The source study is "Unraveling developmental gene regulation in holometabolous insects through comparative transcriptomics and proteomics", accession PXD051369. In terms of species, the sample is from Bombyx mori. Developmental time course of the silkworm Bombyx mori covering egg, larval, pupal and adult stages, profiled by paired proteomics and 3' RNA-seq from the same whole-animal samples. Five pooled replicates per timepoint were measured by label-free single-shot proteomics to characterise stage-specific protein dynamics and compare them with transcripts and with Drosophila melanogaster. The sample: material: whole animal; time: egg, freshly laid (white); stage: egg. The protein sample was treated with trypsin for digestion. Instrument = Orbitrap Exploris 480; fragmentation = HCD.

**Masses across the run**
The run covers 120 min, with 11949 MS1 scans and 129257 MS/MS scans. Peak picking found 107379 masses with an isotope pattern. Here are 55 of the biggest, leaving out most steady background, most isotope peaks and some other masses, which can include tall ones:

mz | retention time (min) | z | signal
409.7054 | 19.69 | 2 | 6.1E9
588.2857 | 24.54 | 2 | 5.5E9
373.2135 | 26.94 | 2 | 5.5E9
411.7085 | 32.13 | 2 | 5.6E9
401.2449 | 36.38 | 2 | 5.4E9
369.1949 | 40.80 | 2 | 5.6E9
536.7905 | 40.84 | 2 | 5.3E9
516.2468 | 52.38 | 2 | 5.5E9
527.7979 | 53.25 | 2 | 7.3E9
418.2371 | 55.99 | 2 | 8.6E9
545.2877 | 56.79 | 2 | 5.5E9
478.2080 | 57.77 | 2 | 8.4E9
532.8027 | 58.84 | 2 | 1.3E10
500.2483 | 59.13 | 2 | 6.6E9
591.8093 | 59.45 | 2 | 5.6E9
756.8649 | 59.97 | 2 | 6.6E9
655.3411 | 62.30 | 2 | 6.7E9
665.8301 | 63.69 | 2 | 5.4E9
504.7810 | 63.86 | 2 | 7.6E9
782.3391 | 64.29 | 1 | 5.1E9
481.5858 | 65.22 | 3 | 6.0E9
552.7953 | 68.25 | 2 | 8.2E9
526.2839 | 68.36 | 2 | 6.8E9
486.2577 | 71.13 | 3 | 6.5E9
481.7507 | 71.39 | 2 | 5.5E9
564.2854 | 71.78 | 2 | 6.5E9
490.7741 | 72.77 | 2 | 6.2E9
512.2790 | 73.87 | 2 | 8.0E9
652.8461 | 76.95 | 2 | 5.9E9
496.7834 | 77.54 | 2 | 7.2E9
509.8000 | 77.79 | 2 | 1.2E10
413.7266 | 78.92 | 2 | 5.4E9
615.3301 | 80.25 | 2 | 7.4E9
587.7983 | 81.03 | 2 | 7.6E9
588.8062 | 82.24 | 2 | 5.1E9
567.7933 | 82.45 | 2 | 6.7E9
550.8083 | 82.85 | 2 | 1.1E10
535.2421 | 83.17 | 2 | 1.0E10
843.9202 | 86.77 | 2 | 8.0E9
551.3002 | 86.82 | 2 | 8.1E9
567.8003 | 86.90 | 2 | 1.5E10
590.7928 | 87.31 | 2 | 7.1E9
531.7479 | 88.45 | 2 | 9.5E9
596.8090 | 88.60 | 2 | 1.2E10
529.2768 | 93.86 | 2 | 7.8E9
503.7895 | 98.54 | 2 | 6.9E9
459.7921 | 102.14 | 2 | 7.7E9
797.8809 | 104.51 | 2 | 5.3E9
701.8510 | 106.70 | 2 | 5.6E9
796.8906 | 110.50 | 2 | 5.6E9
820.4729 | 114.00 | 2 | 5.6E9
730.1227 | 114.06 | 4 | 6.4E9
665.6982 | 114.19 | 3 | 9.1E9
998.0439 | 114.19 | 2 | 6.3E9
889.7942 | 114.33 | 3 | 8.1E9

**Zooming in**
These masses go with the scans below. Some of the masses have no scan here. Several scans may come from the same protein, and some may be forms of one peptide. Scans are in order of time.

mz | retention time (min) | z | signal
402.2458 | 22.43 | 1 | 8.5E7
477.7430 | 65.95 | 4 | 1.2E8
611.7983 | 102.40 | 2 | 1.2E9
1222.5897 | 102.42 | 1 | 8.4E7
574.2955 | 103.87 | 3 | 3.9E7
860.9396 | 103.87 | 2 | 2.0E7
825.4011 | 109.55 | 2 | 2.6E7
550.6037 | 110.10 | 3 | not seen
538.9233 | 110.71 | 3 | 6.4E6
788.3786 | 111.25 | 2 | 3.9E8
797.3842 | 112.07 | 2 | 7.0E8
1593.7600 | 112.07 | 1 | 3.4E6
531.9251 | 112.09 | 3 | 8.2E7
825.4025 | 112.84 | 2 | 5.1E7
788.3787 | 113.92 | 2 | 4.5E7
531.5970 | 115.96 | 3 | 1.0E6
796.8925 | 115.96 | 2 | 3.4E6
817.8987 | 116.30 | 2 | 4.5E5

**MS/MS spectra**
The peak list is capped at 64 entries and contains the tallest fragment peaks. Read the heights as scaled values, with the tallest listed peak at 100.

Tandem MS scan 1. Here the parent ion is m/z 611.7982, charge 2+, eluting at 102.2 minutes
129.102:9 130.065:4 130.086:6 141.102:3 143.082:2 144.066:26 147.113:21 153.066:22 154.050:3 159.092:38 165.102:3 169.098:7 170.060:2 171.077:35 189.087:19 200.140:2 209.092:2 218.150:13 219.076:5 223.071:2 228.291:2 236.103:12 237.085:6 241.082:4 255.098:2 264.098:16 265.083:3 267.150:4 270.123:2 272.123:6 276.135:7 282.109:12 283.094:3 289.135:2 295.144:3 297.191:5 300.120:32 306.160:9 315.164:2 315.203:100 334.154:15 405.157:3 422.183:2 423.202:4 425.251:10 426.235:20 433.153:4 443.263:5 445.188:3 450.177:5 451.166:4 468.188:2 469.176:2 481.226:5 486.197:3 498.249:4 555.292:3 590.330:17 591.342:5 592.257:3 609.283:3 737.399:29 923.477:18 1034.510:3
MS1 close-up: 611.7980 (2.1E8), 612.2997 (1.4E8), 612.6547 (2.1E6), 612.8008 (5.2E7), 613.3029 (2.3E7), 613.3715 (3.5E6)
Fragment assignments: 129.102: y(1)-H2O | 130.086: y(1)-NH3 | 141.102: internal PA-CO | 144.066: a(1) | 147.113: y(1) | 159.092: W immonium | 169.098: internal PA | 200.140: y(2)-H2O | 218.150: y(2) | 267.150: internal FF-CO | 272.123: a(2) | 276.135: internal FQ | 282.109: b(2)-H2O | 283.094: b(2)-NH3 | 295.144: internal FF | 297.191: y(3)-H2O | 300.120: b(2) | 306.160: internal WF-CO | 315.203: y(3) | 334.154: internal WF | 423.202: internal FFQ | 425.251: y(4)-H2O | 426.235: y(4)-NH3 | 443.263: y(4) | 468.188: b(3)-H2O | 469.176: b(3)-NH3 | 481.226: internal WFF | 486.197: b(3) | 590.330: y(5) | 609.283: internal QWFF | 737.399: y(6) | 923.477: y(7) | 1034.510: y(8)-NH3
Sequence: (+42.01)-EQWFFQPAK 0.85
Protein: Low molecular mass lipoprotein PBMHP-12 (P09335)

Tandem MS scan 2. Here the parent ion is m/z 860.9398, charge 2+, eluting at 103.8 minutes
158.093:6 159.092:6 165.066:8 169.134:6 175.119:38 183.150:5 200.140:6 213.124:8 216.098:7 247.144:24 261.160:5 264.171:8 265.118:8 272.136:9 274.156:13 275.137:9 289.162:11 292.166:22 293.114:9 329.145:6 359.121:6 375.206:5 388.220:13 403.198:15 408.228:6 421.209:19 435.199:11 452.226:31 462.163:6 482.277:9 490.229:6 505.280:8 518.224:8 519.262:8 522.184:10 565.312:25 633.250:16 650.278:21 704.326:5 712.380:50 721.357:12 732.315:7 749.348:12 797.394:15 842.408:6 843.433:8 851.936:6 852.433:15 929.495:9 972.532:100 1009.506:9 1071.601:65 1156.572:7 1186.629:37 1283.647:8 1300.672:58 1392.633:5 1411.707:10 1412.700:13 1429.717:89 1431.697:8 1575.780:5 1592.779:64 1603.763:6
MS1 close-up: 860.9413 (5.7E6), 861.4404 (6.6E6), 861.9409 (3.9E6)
Fragment assignments: 158.093: y(1)-NH3 | 175.119: y(1) | 261.160: internal LF | 264.171: a(2) | 265.118: internal YE-CO | 272.136: y(2)-NH3 | 274.156: b(2)-H2O | 275.137: b(2)-NH3 | 289.162: y(2) | 292.166: b(2) | 293.114: internal YE | 329.145: internal NDV | 359.121: internal END | 403.198: b(3)-H2O | 408.228: internal LFF | 421.209: b(3) | 435.199: y(3)-NH3 | 452.226: y(3) | 518.224: b(4)-NH3 | 522.184: internal YEND | 565.312: y(4) | 633.250: b(5)-NH3 | 650.278: b(5) | 712.380: y(5) | 721.357: a(6) | 732.315: b(6)-NH3 | 749.348: b(6) | 851.936: p-H2O^2+ | 852.433: p-NH3^2+ | 972.532: y(7) | 1009.506: b(8) | 1071.601: y(8) | 1156.572: b(9) | 1186.629: y(9) | 1283.647: y(10)-NH3 | 1300.672: y(10) | 1411.707: y(11)-H2O | 1412.700: y(11)-NH3 | 1429.717: y(11) | 1592.779: y(12)
Sequence: KYENDVLFFIYNR 0.99
Protein: Low molecular mass lipoprotein PBMHP-12 (P09335) (or a close relative)

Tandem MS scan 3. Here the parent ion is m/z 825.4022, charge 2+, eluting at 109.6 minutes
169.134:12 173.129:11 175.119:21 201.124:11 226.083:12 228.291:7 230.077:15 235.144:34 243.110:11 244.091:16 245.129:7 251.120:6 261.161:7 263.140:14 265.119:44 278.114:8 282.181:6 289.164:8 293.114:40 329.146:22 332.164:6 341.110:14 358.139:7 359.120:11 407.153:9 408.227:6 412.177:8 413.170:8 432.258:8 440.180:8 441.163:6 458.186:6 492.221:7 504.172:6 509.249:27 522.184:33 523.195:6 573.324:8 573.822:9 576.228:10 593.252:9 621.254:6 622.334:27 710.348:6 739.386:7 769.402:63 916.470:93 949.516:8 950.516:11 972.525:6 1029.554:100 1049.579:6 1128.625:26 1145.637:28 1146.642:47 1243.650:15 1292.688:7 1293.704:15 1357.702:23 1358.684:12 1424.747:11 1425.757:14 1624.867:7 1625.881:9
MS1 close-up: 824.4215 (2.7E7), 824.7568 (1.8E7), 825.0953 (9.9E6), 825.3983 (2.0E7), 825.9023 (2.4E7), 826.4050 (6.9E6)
Fragment assignments: no assignments
Sequence: unknown

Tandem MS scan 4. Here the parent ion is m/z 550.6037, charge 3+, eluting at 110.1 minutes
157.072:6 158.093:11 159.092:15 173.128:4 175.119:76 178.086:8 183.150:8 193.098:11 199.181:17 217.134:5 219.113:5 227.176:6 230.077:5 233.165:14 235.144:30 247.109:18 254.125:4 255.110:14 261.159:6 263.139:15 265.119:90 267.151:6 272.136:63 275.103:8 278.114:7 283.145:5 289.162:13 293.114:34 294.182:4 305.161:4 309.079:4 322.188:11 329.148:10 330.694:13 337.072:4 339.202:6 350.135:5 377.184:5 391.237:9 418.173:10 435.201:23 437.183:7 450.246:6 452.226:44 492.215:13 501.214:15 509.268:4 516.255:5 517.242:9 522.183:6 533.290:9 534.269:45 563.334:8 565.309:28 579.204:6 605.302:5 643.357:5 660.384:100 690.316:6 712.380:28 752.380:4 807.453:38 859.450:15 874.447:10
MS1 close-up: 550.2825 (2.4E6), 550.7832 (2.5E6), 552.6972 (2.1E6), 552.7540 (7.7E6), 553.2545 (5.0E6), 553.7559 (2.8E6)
Compared with scan 2, the neutral mass is about 71.08 Da lighter. Recurring here: that scan's y(1), y(2), y(3), y(4) and y(5). Shifted by that mass: scan 2's b(3) to 350.135 (b(2) here), b(5) to 579.204 (b(4) here).
Fragment assignments: 158.093: y(1)-NH3 | 175.119: y(1) | 193.098: a(1) | 272.136: y(2)-NH3 | 289.162: y(2) | 329.148: internal NDV | 350.135: b(2) | 435.201: y(3)-NH3 | 452.226: y(3) | 565.309: y(4) | 579.204: b(4) | 712.380: y(5) | 859.450: y(6)
Sequence: (+57.02)-YENDVLFFIYNR 0.60; or YEND(+57.02)VLFFIYNR 0.10
Same sequence; the site is what is uncertain.
Protein: Low molecular mass lipoprotein PBMHP-12 (P09335) (or a close relative), if the peptide is right

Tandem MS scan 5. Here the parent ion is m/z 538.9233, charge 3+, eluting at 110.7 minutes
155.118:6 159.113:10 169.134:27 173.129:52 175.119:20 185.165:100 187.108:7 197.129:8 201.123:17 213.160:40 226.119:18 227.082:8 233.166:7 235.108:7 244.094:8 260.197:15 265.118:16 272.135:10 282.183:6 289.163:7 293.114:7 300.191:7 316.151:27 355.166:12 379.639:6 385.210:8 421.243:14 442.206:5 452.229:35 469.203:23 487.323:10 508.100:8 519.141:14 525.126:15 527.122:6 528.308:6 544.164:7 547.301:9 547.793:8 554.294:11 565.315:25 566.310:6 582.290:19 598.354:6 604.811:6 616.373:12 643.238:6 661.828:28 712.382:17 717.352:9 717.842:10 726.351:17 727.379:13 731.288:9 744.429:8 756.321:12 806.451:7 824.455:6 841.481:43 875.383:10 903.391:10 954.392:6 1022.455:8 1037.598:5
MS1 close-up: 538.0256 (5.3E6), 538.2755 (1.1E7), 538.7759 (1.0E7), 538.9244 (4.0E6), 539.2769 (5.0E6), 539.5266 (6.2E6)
Against scan 2, this peptide measures about 106.12 Da lighter. The peaks in common include scan 2's y(1), y(2), y(3), y(4) and y(5). Shifted by that mass: that scan's b(5) to 544.164 (b(4) here), b(6) to 643.238 (b(5) here), b(8) to 903.391 (b(7) here).
Fragment assignments: 175.119: y(1) | 265.118: a(2) | 272.135: y(2)-NH3 | 289.163: y(2) | 293.114: b(2) | 452.229: y(3) | 544.164: b(4) | 547.301: y(4)-H2O | 565.315: y(4) | 604.811: y(9)^2+ | 643.238: b(5) | 661.828: y(10)^2+ | 712.382: y(5) | 717.352: y(11)-H2O^2+ | 717.842: y(11)-NH3^2+ | 726.351: y(11)^2+ | 756.321: b(6) | 903.391: b(7)
Sequence: YENDVLFFIYNR with a sodium ion in place of a proton (+21.982 Da) (unlocalised) 0.90
Protein: Low molecular mass lipoprotein PBMHP-12 (P09335) (or a close relative)

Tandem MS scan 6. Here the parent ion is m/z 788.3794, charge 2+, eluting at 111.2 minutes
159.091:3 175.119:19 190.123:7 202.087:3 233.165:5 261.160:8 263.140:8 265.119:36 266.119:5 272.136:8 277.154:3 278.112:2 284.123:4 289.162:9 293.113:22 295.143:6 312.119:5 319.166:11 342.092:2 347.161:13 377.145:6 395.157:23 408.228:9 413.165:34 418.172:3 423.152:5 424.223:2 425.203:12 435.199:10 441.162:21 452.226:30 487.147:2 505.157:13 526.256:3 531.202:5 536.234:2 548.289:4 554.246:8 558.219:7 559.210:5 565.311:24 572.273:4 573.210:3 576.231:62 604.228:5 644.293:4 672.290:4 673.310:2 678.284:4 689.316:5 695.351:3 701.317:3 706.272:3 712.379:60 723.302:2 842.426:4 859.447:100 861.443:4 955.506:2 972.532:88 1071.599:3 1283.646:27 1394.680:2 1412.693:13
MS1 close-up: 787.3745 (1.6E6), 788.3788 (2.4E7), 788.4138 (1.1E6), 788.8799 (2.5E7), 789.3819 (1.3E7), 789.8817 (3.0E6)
Compared with scan 5, this peptide measures about 39.00 Da lighter. The peaks in common include that scan's b(2), y(1), y(2), y(3), y(4) and y(5). Shifted by that mass: scan 5's b(4) to 505.157, b(5) to 604.228.
Fragment assignments: 175.119: y(1) | 233.165: internal LF-CO | 261.160: internal LF | 265.119: a(2) | 272.136: y(2)-NH3 | 277.154: internal IY | 278.112: internal YN | 289.162: y(2) | 293.113: b(2) | 295.143: internal FF | 312.119: internal N(-17.03)DV | 342.092: internal EN(-17.03)D | 408.228: internal LFF | 424.223: internal FIY | 425.203: internal N(-17.03)DVL | 435.199: y(3)-NH3 | 441.162: internal EN(-17.03)DV | 452.226: y(3) | 487.147: b(4)-H2O | 505.157: b(4) | 548.289: y(4)-NH3 | 565.311: y(4) | 576.231: a(5) | 604.228: b(5) | 695.351: y(5)-NH3 | 712.379: y(5) | 842.426: y(6)-NH3 | 859.447: y(6) | 955.506: y(7)-NH3 | 972.532: y(7) | 1071.599: y(8) | 1283.646: y(10) | 1394.680: y(11)-H2O | 1412.693: y(11)
Sequence: YEN(-17.03)DVLFFIYNR 0.75
Protein: Low molecular mass lipoprotein PBMHP-12 (P09335) (or a close relative), if the peptide is right

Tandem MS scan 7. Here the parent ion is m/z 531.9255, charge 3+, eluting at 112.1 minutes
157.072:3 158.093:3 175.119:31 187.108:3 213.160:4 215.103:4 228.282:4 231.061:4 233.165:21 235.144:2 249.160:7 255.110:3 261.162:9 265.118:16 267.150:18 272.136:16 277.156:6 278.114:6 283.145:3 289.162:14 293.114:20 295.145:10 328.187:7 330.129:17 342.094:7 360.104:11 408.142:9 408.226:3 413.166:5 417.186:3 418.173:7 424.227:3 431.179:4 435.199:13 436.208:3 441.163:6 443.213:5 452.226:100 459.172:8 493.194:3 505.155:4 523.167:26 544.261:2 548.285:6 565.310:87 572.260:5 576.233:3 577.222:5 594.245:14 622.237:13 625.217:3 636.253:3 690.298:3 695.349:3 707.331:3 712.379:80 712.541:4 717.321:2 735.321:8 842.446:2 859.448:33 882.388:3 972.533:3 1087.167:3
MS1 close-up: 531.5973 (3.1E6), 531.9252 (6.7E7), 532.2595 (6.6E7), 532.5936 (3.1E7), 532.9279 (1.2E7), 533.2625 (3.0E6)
Relative to scan 5, the neutral mass is about 20.99 Da lighter. The peaks in common include scan 5's b(2), y(1), y(2), y(3), y(4) and y(5). Moved by the same mass: that scan's b(4) to 523.167, b(5) to 622.237, b(6) to 735.321, b(7) to 882.388.
Fragment assignments: 158.093: y(1)-NH3 | 175.119: y(1) | 187.108: internal DV-CO | 213.160: internal VL | 215.103: internal DV | 231.061: internal N(+0.98)D | 233.165: internal LF-CO | 249.160: internal IY-CO | 261.162: internal LF | 265.118: a(2) | 267.150: internal FF-CO | 272.136: y(2)-NH3 | 277.156: internal IY | 278.114: internal YN | 289.162: y(2) | 293.114: b(2) | 295.145: internal FF | 328.187: internal DVL | 330.129: internal N(+0.98)DV | 342.094: internal EN(+0.98)D-H2O | 360.104: internal EN(+0.98)D | 408.142: b(3) | 408.226: internal LFF | 424.227: internal FIY | 435.199: y(3)-NH3 | 443.213: internal N(+0.98)DVL | 452.226: y(3) | 459.172: internal EN(+0.98)DV | 505.155: b(4)-H2O | 523.167: b(4) | 548.285: y(4)-NH3 | 565.310: y(4) | 594.245: a(5) | 622.237: b(5) | 695.349: y(5)-NH3 | 707.331: a(6) | 712.379: y(5) | 735.321: b(6) | 859.448: y(6) | 882.388: b(7) | 972.533: y(7)
Sequence: YEN(+0.98)DVLFFIYNR 0.99
Protein: Low molecular mass lipoprotein PBMHP-12 (P09335) (or a close relative)

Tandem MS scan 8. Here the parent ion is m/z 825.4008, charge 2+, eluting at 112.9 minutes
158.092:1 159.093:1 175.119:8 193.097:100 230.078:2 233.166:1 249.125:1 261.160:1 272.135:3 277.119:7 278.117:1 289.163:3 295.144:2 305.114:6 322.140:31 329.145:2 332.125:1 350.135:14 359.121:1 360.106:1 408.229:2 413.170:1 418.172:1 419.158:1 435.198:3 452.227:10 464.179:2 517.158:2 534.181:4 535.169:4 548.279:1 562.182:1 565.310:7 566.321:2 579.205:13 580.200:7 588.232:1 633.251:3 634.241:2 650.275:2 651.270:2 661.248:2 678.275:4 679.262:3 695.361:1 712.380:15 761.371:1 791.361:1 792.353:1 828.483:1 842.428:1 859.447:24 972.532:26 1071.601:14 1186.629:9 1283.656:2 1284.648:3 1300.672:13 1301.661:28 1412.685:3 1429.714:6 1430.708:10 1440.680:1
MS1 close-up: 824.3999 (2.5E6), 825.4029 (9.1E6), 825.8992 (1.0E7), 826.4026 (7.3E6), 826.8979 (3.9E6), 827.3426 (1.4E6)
Compared with scan 5, the neutral mass is about 35.04 Da heavier. Shared peaks include scan 5's y(1), y(2), y(3), y(4) and y(5). Moved by the same mass: that scan's b(4) to 579.205, b(5) to 678.275, b(6) to 791.361.
Fragment assignments: 158.092: y(1)-NH3 | 175.119: y(1) | 193.097: a(1) | 230.078: internal ND | 233.166: internal LF-CO | 261.160: internal LF | 272.135: y(2)-NH3 | 289.163: y(2) | 295.144: internal FF | 322.140: a(2) | 329.145: internal NDV | 332.125: b(2)-H2O | 350.135: b(2) | 359.121: internal END | 408.229: internal LFF | 435.198: y(3)-NH3 | 452.227: y(3) | 464.179: b(3) | 548.279: y(4)-NH3 | 562.182: b(4)-NH3 | 565.310: y(4) | 579.205: b(4) | 650.275: a(5) | 661.248: b(5)-NH3 | 678.275: b(5) | 712.380: y(5) | 791.361: b(6) | 842.428: y(6)-NH3 | 859.447: y(6) | 972.532: y(7) | 1071.601: y(8) | 1186.629: y(9) | 1283.656: y(10)-NH3 | 1300.672: y(10) | 1412.685: y(11)-NH3 | 1429.714: y(11)
Sequence: (+57.02)-YENDVLFFIYNR 0.60
Protein: Low molecular mass lipoprotein PBMHP-12 (P09335) (or a close relative), if the peptide is right

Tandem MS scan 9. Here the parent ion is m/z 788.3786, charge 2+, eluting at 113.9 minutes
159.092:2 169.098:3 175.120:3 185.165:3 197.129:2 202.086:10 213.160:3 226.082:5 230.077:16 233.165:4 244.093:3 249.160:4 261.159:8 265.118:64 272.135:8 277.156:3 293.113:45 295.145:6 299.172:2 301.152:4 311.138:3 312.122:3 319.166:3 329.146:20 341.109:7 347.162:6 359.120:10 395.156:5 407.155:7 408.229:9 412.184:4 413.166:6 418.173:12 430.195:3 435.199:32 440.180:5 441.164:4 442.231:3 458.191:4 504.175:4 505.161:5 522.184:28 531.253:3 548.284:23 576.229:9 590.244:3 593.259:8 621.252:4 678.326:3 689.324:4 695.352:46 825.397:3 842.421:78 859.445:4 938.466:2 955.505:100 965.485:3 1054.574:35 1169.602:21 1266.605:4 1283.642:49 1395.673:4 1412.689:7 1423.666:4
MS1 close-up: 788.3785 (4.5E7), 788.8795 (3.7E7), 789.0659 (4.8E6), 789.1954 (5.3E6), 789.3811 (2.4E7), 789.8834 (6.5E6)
Fragment assignments: 175.120: y(1) | 185.165: internal VL-CO | 213.160: internal VL | 226.082: internal EN-H2O | 230.077: internal ND | 233.165: internal LF-CO | 244.093: internal EN | 249.160: internal IY-CO | 261.159: internal LF | 265.118: a(2) | 272.135: y(2) | 277.156: internal IY | 293.113: b(2) | 295.145: internal FF | 329.146: internal NDV | 341.109: internal END-H2O | 359.120: internal END | 407.155: b(3) | 408.229: internal LFF | 418.173: y(3)-NH3 | 435.199: y(3) | 442.231: internal NDVL | 458.191: internal ENDV | 504.175: b(4)-H2O | 505.161: b(4)-NH3 | 522.184: b(4) | 531.253: y(4)-NH3 | 548.284: y(4) | 593.259: a(5) | 621.252: b(5) | 678.326: y(5)-NH3 | 695.352: y(5) | 825.397: y(6)-NH3 | 842.421: y(6) | 955.505: y(7) | 1054.574: y(8) | 1169.602: y(9) | 1283.642: y(10) | 1412.689: y(11)
Sequence: YENDVLFFIYN(-17.03)R 0.75
Protein: Low molecular mass lipoprotein PBMHP-12 (P09335) (or a close relative), if the peptide is right

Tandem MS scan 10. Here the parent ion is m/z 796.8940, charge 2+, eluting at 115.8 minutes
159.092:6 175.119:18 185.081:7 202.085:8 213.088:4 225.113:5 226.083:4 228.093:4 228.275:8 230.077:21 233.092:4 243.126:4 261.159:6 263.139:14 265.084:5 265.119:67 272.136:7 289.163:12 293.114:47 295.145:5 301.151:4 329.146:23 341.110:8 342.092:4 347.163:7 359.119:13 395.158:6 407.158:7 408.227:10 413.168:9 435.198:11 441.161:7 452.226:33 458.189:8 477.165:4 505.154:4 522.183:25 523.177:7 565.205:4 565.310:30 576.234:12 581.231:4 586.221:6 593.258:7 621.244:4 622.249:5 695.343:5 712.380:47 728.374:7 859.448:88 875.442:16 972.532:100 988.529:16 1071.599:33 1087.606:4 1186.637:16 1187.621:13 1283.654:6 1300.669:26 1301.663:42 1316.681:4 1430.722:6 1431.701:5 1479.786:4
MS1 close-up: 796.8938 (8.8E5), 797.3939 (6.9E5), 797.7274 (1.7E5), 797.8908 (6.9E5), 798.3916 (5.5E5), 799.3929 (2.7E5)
Relative to scan 7, the neutral mass is about 0.98 Da lighter. Shared peaks include that scan's b(2), y(1), y(2), y(3), y(4), y(5), y(6) and y(7). Moved by the same mass: that scan's b(3) to 407.158, b(4) to 522.183.
Fragment assignments: 175.119: y(1) | 230.077: internal ND | 261.159: internal LF | 265.119: a(2) | 272.136: y(2)-NH3 | 289.163: y(2) | 293.114: b(2) | 295.145: internal FF | 329.146: internal NDV | 341.110: internal END-H2O | 359.119: internal END | 407.158: b(3) | 408.227: internal LFF | 435.198: y(3)-NH3 | 452.226: y(3) | 458.189: internal ENDV | 505.154: b(4)-NH3 | 522.183: b(4) | 565.310: y(4) | 712.380: y(5) | 859.448: y(6) | 972.532: y(7) | 1071.599: y(8) | 1186.637: y(9) | 1283.654: y(10)-NH3 | 1300.669: y(10)
Sequence: YENDVLFFIYNR 0.99
Protein: Low molecular mass lipoprotein PBMHP-12 (P09335) (or a close relative)

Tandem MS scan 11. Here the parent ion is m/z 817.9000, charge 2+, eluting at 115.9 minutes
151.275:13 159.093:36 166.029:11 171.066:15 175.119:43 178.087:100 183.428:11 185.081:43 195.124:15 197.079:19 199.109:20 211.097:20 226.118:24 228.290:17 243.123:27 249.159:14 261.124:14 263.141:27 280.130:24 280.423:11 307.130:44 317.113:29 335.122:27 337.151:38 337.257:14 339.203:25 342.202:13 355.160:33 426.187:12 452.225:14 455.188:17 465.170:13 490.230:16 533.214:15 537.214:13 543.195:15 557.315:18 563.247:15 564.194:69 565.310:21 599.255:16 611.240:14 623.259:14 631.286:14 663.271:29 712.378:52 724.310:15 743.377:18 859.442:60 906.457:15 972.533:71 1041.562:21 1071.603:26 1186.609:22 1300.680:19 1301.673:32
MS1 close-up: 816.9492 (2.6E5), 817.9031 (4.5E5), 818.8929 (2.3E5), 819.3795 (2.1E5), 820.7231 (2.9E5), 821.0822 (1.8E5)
Against scan 10, this peptide measures about 42.01 Da heavier. The peaks in common include that scan's y(1), y(3), y(4), y(5), y(6), y(7), y(8) and y(10). Moved by the same mass: scan 10's b(2) to 335.122, b(4) to 564.194.
Fragment assignments: 175.119: y(1) | 178.087: a(1) | 307.130: a(2) | 317.113: b(2)-H2O | 335.122: b(2) | 452.225: y(3) | 564.194: b(4) | 565.310: y(4) | 663.271: b(5) | 712.378: y(5) | 859.442: y(6) | 972.533: y(7) | 1071.603: y(8) | 1186.609: y(9) | 1300.680: y(10)
Sequence: (+42.01)-YENDVLFFIYNR 0.85
Protein: Low molecular mass lipoprotein PBMHP-12 (P09335) (or a close relative)

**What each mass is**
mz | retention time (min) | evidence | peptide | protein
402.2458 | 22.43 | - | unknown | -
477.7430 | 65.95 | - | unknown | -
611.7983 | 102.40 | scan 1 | (+42.01)-EQWFFQPAK | Low molecular mass lipoprotein PBMHP-12 (P09335)
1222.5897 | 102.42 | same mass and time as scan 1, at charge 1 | (+42.01)-EQWFFQPAK | Low molecular mass lipoprotein PBMHP-12 (P09335)
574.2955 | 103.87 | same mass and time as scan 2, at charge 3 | KYENDVLFFIYNR | Low molecular mass lipoprotein PBMHP-12 (P09335) (or a close relative)
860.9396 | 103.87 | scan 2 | KYENDVLFFIYNR | Low molecular mass lipoprotein PBMHP-12 (P09335) (or a close relative)
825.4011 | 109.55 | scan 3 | unknown | -
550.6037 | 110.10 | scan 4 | (+57.02)-YENDVLFFIYNR (uncertain) | Low molecular mass lipoprotein PBMHP-12 (P09335) (or a close relative), if the peptide is right
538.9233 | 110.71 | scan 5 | YENDVLFFIYNR and a sodium ion in place of a proton (+21.982 Da), position not fixed by the fragments | Low molecular mass lipoprotein PBMHP-12 (P09335) (or a close relative)
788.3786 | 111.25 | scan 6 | YEN(-17.03)DVLFFIYNR (uncertain) | Low molecular mass lipoprotein PBMHP-12 (P09335) (or a close relative), if the peptide is right
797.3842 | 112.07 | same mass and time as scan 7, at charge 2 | YEN(+0.98)DVLFFIYNR | Low molecular mass lipoprotein PBMHP-12 (P09335) (or a close relative)
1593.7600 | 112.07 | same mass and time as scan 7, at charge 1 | YEN(+0.98)DVLFFIYNR | Low molecular mass lipoprotein PBMHP-12 (P09335) (or a close relative)
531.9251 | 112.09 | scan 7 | YEN(+0.98)DVLFFIYNR | Low molecular mass lipoprotein PBMHP-12 (P09335) (or a close relative)
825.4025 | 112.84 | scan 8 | (+57.02)-YENDVLFFIYNR (uncertain) | Low molecular mass lipoprotein PBMHP-12 (P09335) (or a close relative), if the peptide is right
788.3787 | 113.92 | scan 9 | YENDVLFFIYN(-17.03)R (uncertain) | Low molecular mass lipoprotein PBMHP-12 (P09335) (or a close relative), if the peptide is right
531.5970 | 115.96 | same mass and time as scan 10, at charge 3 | YENDVLFFIYNR | Low molecular mass lipoprotein PBMHP-12 (P09335) (or a close relative)
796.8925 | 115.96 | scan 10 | YENDVLFFIYNR | Low molecular mass lipoprotein PBMHP-12 (P09335) (or a close relative)
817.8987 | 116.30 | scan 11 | (+42.01)-YENDVLFFIYNR | Low molecular mass lipoprotein PBMHP-12 (P09335) (or a close relative)

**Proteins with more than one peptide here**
- Scans 1, 2, 5, 7, 10 and 11: 3 peptides of Low molecular mass lipoprotein PBMHP-12 (P09335). These scans cover residues 203-223 of its 264 residues. 2 of the peptides could also come from a close relative. Scans 4, 6, 8 and 9 may belong here too.